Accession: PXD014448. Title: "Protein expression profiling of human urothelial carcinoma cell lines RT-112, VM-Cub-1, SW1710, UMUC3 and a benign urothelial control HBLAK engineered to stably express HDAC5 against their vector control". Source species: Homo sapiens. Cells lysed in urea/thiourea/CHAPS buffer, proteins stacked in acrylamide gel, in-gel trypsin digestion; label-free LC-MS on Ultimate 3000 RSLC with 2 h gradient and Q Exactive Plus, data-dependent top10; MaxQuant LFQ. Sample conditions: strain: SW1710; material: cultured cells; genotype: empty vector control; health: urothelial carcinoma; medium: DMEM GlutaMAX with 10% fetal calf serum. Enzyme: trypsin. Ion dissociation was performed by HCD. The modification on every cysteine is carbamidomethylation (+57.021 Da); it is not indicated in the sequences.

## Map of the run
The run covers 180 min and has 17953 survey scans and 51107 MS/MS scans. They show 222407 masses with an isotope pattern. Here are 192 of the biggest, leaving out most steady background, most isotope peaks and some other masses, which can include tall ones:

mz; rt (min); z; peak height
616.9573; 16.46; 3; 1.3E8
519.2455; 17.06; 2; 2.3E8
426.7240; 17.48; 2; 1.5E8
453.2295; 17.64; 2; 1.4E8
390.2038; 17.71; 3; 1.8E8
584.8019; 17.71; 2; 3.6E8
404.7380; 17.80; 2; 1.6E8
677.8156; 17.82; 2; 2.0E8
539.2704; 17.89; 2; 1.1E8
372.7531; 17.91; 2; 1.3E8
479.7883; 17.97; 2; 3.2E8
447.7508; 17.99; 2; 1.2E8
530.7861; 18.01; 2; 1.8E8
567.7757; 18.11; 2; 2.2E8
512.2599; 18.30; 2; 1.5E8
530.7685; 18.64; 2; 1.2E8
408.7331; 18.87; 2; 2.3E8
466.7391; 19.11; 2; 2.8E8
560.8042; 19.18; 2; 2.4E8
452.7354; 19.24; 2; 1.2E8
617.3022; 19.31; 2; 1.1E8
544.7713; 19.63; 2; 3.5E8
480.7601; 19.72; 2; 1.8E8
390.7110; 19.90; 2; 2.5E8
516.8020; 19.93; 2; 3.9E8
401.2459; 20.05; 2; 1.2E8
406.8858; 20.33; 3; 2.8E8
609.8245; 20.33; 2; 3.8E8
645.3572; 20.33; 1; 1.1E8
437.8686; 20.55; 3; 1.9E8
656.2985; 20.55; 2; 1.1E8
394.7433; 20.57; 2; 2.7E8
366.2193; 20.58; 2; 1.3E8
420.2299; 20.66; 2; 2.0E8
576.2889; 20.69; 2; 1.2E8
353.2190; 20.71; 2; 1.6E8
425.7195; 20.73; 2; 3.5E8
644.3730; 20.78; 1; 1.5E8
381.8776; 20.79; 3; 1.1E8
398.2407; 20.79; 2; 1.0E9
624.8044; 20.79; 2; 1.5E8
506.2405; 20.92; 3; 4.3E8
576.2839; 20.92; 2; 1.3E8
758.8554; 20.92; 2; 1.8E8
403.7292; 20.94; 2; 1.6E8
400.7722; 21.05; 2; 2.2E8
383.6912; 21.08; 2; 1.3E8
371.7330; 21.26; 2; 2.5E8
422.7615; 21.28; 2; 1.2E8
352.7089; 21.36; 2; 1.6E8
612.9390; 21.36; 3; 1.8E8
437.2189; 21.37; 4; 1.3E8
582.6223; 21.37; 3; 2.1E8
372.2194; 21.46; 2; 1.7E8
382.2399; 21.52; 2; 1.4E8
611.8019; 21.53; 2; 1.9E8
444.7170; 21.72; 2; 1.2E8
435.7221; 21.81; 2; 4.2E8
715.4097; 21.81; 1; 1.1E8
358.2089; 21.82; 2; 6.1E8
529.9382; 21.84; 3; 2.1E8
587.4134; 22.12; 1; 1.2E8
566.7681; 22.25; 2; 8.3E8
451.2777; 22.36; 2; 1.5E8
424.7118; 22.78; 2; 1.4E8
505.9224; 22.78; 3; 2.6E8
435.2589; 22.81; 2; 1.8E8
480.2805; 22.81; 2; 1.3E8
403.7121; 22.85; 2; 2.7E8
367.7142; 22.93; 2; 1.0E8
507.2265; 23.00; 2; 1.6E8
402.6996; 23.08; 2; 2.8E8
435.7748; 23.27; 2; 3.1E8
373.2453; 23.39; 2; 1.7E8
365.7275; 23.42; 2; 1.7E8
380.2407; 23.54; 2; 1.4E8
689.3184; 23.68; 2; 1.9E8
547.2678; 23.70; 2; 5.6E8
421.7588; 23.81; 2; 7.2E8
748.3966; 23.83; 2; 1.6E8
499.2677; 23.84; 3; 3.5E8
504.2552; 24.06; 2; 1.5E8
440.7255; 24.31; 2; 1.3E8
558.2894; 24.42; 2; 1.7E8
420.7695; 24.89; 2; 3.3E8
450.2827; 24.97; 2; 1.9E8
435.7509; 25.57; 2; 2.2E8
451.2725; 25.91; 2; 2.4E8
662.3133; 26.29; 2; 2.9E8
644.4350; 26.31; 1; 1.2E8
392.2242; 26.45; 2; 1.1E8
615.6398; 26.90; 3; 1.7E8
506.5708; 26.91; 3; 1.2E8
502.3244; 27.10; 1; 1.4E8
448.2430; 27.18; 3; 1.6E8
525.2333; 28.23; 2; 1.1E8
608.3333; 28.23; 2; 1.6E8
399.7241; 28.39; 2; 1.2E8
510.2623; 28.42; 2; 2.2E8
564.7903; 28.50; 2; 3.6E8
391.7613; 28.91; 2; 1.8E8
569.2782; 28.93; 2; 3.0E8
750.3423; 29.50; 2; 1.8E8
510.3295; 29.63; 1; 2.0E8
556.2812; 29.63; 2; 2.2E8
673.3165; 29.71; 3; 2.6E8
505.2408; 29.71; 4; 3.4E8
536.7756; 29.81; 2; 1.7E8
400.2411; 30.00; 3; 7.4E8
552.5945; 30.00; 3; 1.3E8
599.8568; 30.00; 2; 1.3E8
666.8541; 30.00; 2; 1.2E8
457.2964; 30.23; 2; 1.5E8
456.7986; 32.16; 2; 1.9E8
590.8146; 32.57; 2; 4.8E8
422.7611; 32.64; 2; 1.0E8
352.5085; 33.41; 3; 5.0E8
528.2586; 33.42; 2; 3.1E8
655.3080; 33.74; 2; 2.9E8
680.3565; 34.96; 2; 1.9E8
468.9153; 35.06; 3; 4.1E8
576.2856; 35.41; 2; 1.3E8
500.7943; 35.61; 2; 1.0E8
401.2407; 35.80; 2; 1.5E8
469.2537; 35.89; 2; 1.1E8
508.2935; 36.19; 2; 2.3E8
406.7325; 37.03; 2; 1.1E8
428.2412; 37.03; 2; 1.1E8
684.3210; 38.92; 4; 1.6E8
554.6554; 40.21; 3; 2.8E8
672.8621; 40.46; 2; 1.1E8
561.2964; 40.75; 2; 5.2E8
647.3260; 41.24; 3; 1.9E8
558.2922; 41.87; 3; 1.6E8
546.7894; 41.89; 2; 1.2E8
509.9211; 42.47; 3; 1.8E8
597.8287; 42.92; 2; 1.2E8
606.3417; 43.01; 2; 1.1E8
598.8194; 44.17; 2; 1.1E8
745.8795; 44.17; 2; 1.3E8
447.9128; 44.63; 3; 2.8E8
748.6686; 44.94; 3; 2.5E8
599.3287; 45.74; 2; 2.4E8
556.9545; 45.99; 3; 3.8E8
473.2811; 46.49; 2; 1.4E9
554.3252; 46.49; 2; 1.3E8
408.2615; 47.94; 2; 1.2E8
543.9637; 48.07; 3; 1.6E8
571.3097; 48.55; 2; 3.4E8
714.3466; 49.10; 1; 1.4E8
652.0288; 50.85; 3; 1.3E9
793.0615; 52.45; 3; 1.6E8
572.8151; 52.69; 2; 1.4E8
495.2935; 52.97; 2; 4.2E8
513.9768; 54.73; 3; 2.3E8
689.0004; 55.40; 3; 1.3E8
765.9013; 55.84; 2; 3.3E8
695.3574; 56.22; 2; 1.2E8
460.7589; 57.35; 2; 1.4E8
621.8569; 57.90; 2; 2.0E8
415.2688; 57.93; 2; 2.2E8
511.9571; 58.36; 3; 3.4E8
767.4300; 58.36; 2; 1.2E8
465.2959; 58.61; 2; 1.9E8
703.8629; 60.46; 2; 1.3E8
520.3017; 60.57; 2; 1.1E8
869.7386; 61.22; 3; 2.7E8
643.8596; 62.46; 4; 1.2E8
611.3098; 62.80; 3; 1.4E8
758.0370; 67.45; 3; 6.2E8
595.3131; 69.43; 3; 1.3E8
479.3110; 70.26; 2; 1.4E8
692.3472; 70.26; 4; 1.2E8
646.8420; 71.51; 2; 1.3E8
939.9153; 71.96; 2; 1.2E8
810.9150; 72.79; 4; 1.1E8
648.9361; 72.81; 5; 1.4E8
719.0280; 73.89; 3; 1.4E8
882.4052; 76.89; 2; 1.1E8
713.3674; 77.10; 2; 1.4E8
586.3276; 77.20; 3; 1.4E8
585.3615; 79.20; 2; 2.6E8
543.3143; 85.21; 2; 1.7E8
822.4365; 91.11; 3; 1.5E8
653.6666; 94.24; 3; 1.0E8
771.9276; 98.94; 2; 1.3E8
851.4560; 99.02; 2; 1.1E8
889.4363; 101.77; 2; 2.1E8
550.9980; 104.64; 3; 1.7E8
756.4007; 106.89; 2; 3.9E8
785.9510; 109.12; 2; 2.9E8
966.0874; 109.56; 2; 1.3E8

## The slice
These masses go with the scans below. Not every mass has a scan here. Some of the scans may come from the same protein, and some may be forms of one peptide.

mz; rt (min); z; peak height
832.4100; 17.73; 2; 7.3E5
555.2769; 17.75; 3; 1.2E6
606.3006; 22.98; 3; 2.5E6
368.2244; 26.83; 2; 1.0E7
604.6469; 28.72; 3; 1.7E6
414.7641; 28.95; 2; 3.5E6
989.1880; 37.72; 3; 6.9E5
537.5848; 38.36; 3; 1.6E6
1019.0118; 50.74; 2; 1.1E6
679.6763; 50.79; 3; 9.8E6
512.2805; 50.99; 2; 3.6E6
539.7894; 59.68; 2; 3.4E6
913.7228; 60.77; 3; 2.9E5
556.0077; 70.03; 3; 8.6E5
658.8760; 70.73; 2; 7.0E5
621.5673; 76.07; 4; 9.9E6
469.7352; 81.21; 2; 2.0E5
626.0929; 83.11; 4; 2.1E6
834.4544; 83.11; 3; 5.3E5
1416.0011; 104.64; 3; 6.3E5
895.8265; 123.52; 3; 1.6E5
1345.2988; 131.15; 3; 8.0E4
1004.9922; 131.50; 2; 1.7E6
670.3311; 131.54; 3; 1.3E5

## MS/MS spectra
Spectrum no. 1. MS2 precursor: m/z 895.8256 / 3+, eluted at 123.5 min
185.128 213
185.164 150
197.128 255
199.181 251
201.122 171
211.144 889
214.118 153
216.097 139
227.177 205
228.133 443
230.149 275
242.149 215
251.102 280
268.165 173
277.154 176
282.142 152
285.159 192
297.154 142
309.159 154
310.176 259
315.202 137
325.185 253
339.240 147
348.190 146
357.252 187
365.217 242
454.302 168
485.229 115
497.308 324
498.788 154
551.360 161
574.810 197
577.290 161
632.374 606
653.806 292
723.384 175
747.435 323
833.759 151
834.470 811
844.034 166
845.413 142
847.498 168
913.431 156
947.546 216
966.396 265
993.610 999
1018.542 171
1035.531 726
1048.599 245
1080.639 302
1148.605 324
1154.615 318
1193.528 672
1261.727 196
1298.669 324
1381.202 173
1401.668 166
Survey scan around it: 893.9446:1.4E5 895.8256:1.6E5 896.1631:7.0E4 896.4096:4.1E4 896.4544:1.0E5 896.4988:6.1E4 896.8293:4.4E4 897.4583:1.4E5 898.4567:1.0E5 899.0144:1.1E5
First choice: IPPVAEAGWNLYIVNTISPVQLYK [0.90]
Marked peaks:
b(2)+ 211.14
internal PVA 268.17
y(2)+ 310.18
internal PVQ 325.19
internal PPVA 365.22
y(6)+ 747.44
y(7)+ 834.47
y(8)+ 947.55
b(10)+ 1035.53
y(9)+ 1048.60
b(11)+ 1148.61
y(11)+ 1261.73

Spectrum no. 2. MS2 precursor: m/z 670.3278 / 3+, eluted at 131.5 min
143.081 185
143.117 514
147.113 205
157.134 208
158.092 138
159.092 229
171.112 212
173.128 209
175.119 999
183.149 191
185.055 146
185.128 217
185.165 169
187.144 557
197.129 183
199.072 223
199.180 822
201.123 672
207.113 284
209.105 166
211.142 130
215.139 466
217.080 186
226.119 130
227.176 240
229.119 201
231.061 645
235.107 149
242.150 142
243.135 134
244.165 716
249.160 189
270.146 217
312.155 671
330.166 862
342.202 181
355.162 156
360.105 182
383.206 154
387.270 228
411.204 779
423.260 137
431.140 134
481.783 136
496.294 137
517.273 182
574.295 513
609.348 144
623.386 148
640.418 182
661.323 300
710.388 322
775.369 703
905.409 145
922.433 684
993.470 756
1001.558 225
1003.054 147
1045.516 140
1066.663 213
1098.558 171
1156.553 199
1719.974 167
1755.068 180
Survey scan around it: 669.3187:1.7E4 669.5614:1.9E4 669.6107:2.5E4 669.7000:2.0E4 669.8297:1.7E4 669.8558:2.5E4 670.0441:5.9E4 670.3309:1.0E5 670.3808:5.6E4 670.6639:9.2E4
First choice: [-17.0265]-QWLIDTLYAFNSGNVER [0.90]
Marked peaks:
y(1)-NH3+ 158.09
immonium W 159.09
y(1)+ 175.12
internal IDT-H2O 312.16
internal IDT 330.17
internal LID 342.20
a(3)+ 383.21
b(3)+ 411.20
y(4)+ 517.27
y(5)+ 574.30
y(6)+ 661.32
y(7)+ 775.37
y(8)-NH3+ 905.41
y(8)+ 922.43
y(9)+ 993.47
y(10)+ 1156.55

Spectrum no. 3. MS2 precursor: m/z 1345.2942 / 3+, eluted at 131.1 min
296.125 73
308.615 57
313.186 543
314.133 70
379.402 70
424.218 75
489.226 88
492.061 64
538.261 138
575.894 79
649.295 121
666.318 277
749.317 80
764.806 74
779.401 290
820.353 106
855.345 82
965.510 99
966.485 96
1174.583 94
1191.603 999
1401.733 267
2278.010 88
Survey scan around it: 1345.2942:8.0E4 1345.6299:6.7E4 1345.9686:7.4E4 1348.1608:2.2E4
First choice: QLAIPLYDMEATFAEYEEWSEDPIPESVIQNYNK selected as M+1 [0.90]
Marked peaks:
internal PES-H2O 296.13
b(3)+ 313.19
internal PES 314.13
y(3)+ 424.22
y(4)+ 538.26
y(5)-NH3+ 649.30
y(5)+ 666.32
internal PLYDME 749.32
y(6)+ 779.40
y(8)+ 965.51
b(10)+ 1174.58
y(10)+ 1191.60
y(12)+ 1401.73

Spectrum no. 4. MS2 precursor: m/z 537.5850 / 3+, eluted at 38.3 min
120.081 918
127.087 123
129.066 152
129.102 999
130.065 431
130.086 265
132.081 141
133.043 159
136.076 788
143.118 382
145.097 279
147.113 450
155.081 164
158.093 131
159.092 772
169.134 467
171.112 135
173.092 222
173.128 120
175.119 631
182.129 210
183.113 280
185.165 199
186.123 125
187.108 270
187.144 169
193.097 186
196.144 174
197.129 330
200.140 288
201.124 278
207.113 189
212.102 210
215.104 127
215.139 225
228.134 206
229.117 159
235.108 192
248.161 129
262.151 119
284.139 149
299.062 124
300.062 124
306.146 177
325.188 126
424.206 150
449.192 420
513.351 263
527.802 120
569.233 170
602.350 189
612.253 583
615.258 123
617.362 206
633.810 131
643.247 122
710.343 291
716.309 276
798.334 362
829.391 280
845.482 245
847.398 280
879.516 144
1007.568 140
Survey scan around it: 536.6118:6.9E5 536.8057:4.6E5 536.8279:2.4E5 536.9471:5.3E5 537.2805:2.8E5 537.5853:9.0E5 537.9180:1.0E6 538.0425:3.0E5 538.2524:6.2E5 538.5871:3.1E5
First choice: QLKPWCWYCNR [0.90]
Marked peaks:
immonium C(cam) 133.04
immonium Y 136.08
y(1)-NH3+ 158.09
immonium W 159.09
y(1)+ 175.12
y(3)+ 449.19
y(4)+ 612.25
y(5)+ 798.33

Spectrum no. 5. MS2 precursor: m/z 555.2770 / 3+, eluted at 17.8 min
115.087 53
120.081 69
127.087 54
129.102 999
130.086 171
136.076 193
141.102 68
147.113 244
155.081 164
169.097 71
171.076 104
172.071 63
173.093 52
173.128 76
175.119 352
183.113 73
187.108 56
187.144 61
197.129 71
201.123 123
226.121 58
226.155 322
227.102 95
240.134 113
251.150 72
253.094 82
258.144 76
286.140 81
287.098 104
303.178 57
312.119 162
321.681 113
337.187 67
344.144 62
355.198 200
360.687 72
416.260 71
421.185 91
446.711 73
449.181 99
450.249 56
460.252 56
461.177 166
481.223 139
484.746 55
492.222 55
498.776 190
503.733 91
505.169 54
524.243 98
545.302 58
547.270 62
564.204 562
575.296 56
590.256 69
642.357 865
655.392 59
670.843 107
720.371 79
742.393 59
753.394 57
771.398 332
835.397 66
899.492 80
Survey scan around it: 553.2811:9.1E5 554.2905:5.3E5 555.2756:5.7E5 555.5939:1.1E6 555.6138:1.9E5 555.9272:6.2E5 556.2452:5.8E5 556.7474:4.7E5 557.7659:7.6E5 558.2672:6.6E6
First choice: M[+15.9949]SKSESPKEPEQLR selected as M+2 [0.99]
Marked peaks:
b(2)-CH4SO+ 171.08
y(1)+ 175.12
y(5)++ 321.68
internal PKE-H2O 337.19
internal PKE 355.20
y(3)+ 416.26
y(7)++ 450.25
y(8)++ 498.78
y(4)+ 545.30
y(5)+ 642.36
y(6)-H2O+ 753.39
y(6)+ 771.40
y(7)+ 899.49

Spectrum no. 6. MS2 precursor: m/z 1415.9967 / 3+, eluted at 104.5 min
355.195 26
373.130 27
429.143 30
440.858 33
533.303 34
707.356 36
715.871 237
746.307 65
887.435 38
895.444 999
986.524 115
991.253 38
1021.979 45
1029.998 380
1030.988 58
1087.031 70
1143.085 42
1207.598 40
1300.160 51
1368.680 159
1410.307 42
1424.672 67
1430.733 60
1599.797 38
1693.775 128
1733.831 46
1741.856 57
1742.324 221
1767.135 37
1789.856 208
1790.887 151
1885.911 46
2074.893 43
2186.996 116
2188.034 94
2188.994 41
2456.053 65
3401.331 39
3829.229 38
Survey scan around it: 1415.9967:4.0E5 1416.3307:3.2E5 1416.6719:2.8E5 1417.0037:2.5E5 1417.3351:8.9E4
First choice: SNTGGQAFPQ[+0.9840]CVFDHWQILPGDPFDNSSRPSQVVAETR [0.45] or SN[+0.9840]TGGQAFPQCVFDHWQILPGDPFDNSSRPSQVVAETR [0.30] or SNTGGQAFPQCVFDHWQILPGDPFDNSSRPSQVVAETR selected as M+1 [0.05] or SNTGGQ[+0.9840]AFPQCVFDHWQILPGDPFDNSSRPSQVVAETR [0.05]
Marked peaks, assuming the first:
y(13)-NH3++ 707.36
y(13)++ 715.87
b(8)-NH3+ 746.31
y(16)++ 895.44
y(9)+ 986.52
y(19)++ 1030.00
y(21)++ 1143.09
y(23)++ 1300.16
y(24)++ 1368.68
precursor-NH3+++ 1410.31
y(13)+ 1430.73
y(29)++ 1693.78
y(30)-NH3++ 1733.83
y(30)++ 1742.32
y(16)+ 1789.86
b(18)+ 2074.89

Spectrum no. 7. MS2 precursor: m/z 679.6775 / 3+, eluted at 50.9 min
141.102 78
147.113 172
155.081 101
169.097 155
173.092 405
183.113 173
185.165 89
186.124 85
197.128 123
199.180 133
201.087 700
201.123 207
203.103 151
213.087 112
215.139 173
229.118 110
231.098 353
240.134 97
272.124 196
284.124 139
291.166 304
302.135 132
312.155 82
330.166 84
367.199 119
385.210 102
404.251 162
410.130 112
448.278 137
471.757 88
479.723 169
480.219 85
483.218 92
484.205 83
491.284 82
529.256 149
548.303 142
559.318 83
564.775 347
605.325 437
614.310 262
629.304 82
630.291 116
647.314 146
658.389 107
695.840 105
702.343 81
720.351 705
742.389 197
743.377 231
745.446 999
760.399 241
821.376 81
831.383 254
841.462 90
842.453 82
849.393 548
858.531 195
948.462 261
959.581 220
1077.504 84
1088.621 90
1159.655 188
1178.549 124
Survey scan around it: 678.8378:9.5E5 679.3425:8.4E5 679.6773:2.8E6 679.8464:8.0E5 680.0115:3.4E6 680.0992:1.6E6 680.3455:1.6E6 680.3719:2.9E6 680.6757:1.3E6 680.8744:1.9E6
First choice: QKGADFLVTEVEN[+0.9840]GGSLGSK [0.99]
Marked peaks:
y(1)+ 147.11
b(2)-NH3+ 240.13
y(3)+ 291.17
internal VTE-H2O 312.16
internal VTE 330.17
y(4)+ 404.25
b(9)-H2O++ 471.76
b(5)-NH3+ 483.22
y(5)+ 491.28
y(6)+ 548.30
y(7)+ 605.33
b(6)-H2O+ 629.30
b(6)-NH3+ 630.29
b(6)+ 647.31
y(8)-H2O+ 702.34
y(8)+ 720.35
b(7)-H2O+ 742.39
b(7)-NH3+ 743.38
b(7)+ 760.40
y(9)-H2O+ 831.38
b(8)-H2O+ 841.46
y(9)+ 849.39
y(10)+ 948.46
y(11)+ 1077.50
y(12)+ 1178.55

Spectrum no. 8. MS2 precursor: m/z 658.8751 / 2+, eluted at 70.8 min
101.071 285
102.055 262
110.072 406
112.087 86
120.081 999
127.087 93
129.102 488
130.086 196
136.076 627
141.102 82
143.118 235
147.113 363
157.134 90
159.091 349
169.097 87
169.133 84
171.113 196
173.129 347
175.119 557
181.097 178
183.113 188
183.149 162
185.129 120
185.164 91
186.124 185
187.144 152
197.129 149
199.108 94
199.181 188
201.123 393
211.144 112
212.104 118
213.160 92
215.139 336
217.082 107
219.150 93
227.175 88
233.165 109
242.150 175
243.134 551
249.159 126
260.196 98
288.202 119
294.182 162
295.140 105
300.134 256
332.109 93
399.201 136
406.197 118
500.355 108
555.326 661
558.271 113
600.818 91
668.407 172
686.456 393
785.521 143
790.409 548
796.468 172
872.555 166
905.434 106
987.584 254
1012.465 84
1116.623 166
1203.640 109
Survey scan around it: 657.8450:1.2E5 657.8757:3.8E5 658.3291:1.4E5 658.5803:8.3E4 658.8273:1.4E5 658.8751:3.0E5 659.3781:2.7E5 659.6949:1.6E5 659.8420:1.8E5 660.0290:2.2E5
First choice: LSEDSVSVLVLR [0.99]
Marked peaks:
immonium E 102.06
immonium R-NH3 112.09
a(2)+ 173.13
y(1)+ 175.12
b(2)-H2O+ 183.11
b(2)+ 201.12
y(2)+ 288.20
internal SED 332.11
y(4)+ 500.36
y(6)+ 686.46
y(7)+ 785.52
y(8)+ 872.56
y(9)+ 987.58
y(10)+ 1116.62

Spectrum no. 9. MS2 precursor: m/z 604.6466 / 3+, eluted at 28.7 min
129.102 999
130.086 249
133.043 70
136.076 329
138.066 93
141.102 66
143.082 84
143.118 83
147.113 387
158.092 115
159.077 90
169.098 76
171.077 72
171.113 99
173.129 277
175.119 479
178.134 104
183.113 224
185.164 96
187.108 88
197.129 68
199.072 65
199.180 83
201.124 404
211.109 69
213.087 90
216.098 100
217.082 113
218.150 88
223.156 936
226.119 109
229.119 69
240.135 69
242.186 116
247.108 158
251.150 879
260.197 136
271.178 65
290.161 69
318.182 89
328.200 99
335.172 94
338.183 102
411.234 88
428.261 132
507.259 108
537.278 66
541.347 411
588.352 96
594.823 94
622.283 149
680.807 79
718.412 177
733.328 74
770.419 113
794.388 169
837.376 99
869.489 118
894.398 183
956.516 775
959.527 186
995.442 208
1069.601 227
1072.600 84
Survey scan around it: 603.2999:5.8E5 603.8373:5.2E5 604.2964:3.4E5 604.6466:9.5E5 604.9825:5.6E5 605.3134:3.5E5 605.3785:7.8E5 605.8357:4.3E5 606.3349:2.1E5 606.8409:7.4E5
First choice: LKESFLVTGSQDCTVK [0.90]
Marked peaks:
y(1)-H2O+ 129.10
y(1)-NH3+ 130.09
immonium C(cam) 133.04
y(1)+ 147.11
b(2)+ 242.19
y(4)+ 507.26
y(5)+ 622.28
b(6)+ 718.41
y(7)+ 837.38
y(8)+ 894.40
y(9)+ 995.44

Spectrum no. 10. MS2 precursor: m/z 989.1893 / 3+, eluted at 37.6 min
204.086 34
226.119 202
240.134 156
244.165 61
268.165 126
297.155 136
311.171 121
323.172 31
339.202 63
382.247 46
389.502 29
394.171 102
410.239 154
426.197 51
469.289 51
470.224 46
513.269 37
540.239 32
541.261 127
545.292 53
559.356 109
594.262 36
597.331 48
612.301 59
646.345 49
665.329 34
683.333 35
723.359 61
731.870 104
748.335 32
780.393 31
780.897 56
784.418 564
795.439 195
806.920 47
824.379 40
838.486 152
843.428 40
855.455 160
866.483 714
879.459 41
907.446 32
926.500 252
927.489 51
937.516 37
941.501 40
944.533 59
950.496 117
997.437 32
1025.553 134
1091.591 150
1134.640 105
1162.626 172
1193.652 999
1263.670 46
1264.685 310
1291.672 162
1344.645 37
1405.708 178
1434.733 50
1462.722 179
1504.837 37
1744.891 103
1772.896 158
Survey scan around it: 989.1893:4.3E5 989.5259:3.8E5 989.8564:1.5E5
First choice: ALQRPSAAAPQAENGPAAAPAVAAPAATEAPK [0.99]
Marked peaks:
internal PQ 226.12
internal AAP 240.13
y(2)+ 244.17
internal PAV 268.17
internal APQ 297.16
internal AAAP 311.17
internal APAV 339.20
internal PAVAA 410.24
internal PQAE 426.20
b(4)+ 469.29
internal PAATE 470.22
internal PQAEN 540.24
internal PAATEA 541.26
y(5)+ 545.29
y(13)++ 597.33
b(13)++ 646.35
b(15)-NH3++ 723.36
b(15)++ 731.87
b(16)++ 780.39
b(16)++ isotope 780.90
y(8)+ 784.42
b(8)+ 795.44
b(17)-H2O++ 806.92
a(9)+ 838.49
y(9)+ 855.46
b(9)+ 866.48
y(10)+ 926.50
y(11)+ 1025.55
b(11)+ 1091.59
a(12)+ 1134.64
b(12)+ 1162.63
y(13)+ 1193.65
a(13)+ 1263.67
y(14)+ 1264.69
b(13)+ 1291.67
b(14)+ 1405.71
a(15)+ 1434.73
b(15)+ 1462.72
b(19)+ 1772.90

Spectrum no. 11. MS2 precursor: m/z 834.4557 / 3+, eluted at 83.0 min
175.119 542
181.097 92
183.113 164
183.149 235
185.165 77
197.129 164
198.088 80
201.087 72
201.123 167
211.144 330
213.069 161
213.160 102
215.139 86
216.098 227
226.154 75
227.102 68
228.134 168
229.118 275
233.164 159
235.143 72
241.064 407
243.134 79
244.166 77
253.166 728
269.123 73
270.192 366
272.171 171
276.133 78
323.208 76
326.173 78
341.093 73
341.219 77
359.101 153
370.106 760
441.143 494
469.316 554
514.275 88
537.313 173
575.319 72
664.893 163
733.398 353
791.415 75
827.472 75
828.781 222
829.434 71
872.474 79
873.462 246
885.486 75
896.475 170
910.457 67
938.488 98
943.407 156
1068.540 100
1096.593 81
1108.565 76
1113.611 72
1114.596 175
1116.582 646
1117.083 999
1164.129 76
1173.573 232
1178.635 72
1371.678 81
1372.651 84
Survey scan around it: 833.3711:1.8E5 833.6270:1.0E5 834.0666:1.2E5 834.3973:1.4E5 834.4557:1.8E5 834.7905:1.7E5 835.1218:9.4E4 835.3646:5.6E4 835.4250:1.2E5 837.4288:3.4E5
First choice: LRPLFEACGEVVQIRPIFSNR [0.90]
Marked peaks:
y(1)+ 175.12
b(2)-NH3+ 253.17
b(2)+ 270.19
internal VQI 341.22
y(11)++ 664.89
y(6)+ 733.40
b(7)+ 827.47
precursor-NH3+++ 828.78
y(14)-NH3++ 829.43
y(7)-NH3+ 872.47
y(15)++ 873.46
y(9)-NH3+ 1113.61
y(19)++ 1116.58
y(19)++ isotope 1117.08
b(20)++ 1164.13
b(10)+ 1173.57

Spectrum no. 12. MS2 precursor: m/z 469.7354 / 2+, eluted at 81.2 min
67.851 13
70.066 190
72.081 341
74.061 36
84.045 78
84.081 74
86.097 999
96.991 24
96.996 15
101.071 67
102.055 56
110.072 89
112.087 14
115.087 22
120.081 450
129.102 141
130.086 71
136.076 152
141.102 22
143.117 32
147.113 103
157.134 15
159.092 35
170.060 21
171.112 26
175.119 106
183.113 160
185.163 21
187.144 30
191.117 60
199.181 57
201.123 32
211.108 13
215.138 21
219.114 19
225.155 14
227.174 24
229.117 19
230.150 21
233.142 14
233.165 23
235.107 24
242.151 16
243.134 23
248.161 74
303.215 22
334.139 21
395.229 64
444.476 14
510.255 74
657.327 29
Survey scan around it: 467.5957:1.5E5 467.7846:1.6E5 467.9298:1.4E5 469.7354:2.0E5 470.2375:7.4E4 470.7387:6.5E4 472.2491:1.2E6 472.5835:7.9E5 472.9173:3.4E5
First choice: [-17.0265]-QVAFDFTK [0.99]
Marked peaks:
immonium V 72.08
immonium T 74.06
a(1)+ 84.05
immonium K-NH3 84.08
immonium Q 101.07
immonium F 120.08
y(1)-H2O+ 129.10
y(1)-NH3+ 130.09
y(1)+ 147.11
a(2)+ 183.11
b(2)+ 211.11
y(2)-H2O+ 230.15
y(2)+ 248.16
internal AFD 334.14
y(3)+ 395.23
y(4)+ 510.26
y(5)+ 657.33

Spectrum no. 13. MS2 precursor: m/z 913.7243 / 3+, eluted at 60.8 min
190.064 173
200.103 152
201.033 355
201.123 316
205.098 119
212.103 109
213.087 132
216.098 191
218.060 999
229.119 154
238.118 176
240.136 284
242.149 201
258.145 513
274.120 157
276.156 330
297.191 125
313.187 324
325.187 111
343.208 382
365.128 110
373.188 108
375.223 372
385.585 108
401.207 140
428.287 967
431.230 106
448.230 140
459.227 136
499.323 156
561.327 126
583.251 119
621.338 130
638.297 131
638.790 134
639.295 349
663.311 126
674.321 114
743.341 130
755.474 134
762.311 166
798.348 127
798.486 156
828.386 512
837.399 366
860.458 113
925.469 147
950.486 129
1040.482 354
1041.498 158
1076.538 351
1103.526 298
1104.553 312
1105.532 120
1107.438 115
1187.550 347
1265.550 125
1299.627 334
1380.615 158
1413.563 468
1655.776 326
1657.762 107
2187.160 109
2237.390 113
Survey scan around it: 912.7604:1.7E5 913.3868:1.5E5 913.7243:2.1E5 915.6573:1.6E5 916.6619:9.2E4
First choice: GCFGSSQNEDPSFHFDGSGYSVVEK selected as M+2 [0.85]
Marked peaks:
a(2)+ 190.06
b(2)+ 218.06
y(2)-H2O+ 258.15
y(2)+ 276.16
b(3)+ 365.13
y(3)+ 375.22
y(5)+ 561.33
y(15)++ 828.39
y(9)+ 925.47
y(10)+ 1040.48
y(11)+ 1187.55
b(13)+ 1413.56
y(15)+ 1655.78

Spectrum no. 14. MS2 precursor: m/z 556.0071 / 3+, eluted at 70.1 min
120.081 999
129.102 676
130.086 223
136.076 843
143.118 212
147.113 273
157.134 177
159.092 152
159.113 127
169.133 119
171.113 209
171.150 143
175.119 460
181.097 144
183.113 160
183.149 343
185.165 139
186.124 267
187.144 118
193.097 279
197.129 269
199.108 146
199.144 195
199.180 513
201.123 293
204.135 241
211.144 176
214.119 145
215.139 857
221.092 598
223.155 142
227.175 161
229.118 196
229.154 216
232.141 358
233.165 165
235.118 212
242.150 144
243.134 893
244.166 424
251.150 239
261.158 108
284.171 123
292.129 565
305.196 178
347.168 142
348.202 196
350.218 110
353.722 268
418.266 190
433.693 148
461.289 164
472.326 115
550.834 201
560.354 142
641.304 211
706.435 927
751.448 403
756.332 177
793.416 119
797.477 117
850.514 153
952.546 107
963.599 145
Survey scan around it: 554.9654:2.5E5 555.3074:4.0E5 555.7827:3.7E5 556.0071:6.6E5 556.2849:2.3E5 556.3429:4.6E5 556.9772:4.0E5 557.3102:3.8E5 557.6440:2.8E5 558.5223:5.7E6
First choice: IEIPIHIVPHVTIGK [0.99]
Marked peaks:
y(1)-H2O+ 129.10
y(1)-NH3+ 130.09
y(1)+ 147.11
y(3)++ 159.11
y(2)-H2O+ 186.12
y(4)-NH3++ 201.12
y(2)+ 204.14
a(2)+ 215.14
b(2)+ 243.13
internal PIH 348.20
internal HIV 350.22
y(4)+ 418.27
internal IPIH 461.29
y(10)++ 550.83
internal PIHIV 560.35
y(7)+ 751.45
y(8)+ 850.51
y(9)+ 963.60

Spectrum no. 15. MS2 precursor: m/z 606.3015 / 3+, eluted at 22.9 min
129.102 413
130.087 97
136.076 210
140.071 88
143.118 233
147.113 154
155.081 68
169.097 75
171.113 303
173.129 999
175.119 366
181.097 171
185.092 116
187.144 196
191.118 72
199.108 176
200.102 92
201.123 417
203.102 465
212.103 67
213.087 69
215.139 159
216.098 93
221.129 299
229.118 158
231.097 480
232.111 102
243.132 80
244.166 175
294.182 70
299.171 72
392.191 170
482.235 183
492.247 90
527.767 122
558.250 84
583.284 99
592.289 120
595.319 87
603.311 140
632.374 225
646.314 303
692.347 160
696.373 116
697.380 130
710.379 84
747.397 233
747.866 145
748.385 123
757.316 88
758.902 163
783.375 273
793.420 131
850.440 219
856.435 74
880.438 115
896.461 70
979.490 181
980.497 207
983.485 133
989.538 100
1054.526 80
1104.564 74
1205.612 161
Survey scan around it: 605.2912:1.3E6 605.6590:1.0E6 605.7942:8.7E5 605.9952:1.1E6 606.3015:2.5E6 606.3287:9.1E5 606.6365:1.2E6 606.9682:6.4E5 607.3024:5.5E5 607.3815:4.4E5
First choice: VEISPEQLSAASTEAER [0.90]
Marked peaks:
y(1)+ 175.12
a(2)+ 201.12
b(2)+ 229.12
y(12)++ 646.31
b(7)+ 783.38
b(8)+ 896.46
b(9)+ 983.49
b(10)+ 1054.53

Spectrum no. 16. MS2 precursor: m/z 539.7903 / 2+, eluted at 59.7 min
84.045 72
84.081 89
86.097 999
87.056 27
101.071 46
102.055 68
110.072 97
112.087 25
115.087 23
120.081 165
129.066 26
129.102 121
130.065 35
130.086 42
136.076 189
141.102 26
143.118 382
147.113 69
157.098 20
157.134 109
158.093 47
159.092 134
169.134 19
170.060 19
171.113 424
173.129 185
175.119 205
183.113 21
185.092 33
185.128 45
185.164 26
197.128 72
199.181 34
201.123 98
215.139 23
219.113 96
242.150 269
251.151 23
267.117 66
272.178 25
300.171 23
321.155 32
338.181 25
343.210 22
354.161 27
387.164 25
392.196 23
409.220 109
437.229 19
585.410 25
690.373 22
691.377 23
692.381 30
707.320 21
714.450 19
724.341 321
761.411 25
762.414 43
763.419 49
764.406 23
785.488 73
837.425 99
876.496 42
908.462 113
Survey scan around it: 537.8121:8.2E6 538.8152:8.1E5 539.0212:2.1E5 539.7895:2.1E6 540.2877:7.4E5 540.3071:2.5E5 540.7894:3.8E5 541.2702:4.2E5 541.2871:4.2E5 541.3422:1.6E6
First choice: GLALWEAYR [0.99]
Marked peaks:
immonium E-H2O 84.05
immonium L/I 86.10
immonium E 102.06
immonium R-NH3 112.09
immonium Y 136.08
a(2)+ 143.12
internal LA-CO 157.13
y(1)-NH3+ 158.09
immonium W 159.09
b(2)+ 171.11
y(1)+ 175.12
internal LA 185.13
b(3)+ 242.15
internal LW-CO 272.18
internal LW 300.17
y(2)-NH3+ 321.16
y(2)+ 338.18
y(5)-NH3++ 354.16
internal WEA 387.16
y(3)-NH3+ 392.20
y(3)+ 409.22
y(5)-NH3+ 707.32
y(5)+ 724.34
y(6)+ 837.43
y(7)+ 908.46

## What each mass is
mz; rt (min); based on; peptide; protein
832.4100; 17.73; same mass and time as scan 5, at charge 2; M[+15.9949]SKSESPKEPEQLR selected as M+2; HNRNPA1 (or a close relative)
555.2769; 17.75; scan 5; M[+15.9949]SKSESPKEPEQLR selected as M+2; HNRNPA1 (or a close relative)
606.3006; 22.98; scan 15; VEISPEQLSAASTEAER; BRCC3
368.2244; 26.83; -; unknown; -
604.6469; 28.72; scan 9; LKESFLVTGSQDCTVK; TBL3
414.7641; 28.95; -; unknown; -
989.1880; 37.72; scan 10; ALQRPSAAAPQAENGPAAAPAVAAPAATEAPK; SART3
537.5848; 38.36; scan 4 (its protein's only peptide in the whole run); QLKPWCWYCNR; ZNF207 (rests on one peptide)
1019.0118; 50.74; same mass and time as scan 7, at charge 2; QKGADFLVTEVEN[+0.9840]GGSLGSK; PKM
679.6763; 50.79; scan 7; QKGADFLVTEVEN[+0.9840]GGSLGSK; PKM
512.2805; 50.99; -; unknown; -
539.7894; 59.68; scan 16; GLALWEAYR; SART3
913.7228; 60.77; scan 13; GCFGSSQNEDPSFHFDGSGYSVVEK selected as M+2; LAMA1
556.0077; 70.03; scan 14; IEIPIHIVPHVTIGK; BRCC3
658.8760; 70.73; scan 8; LSEDSVSVLVLR; KNTC1
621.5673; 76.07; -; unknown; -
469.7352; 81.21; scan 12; [-17.0265]-QVAFDFTK; PICALM
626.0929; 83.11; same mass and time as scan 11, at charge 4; LRPLFEACGEVVQIRPIFSNR; SART3
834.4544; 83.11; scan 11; LRPLFEACGEVVQIRPIFSNR; SART3
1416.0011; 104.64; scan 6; SNTGGQAFPQ[+0.9840]CVFDHWQILPGDPFDNSSRPSQVVAETR (modification uncertain); EEF2
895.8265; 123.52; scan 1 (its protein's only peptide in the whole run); IPPVAEAGWNLYIVNTISPVQLYK; HPS3 (rests on one peptide)
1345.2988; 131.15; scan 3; QLAIPLYDMEATFAEYEEWSEDPIPESVIQNYNK selected as M+1; SART3
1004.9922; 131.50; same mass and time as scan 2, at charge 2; [-17.0265]-QWLIDTLYAFNSGNVER; PSMD13
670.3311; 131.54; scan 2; [-17.0265]-QWLIDTLYAFNSGNVER; PSMD13

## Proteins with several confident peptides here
- Scans 3, 10, 11 and 16: 4 peptides of Spliceosome associated factor 3, U4/U6 recycling protein (SART3, Q15020). These scans cover residues 224-232, 254-287, 722-742 and 919-950 of its 963 residues.
- Scans 14 and 15: 2 peptides of Lys-63-specific deubiquitinase BRCC36 (BRCC3, P46736). These scans cover residues 90-106 and 212-226 of its 316 residues.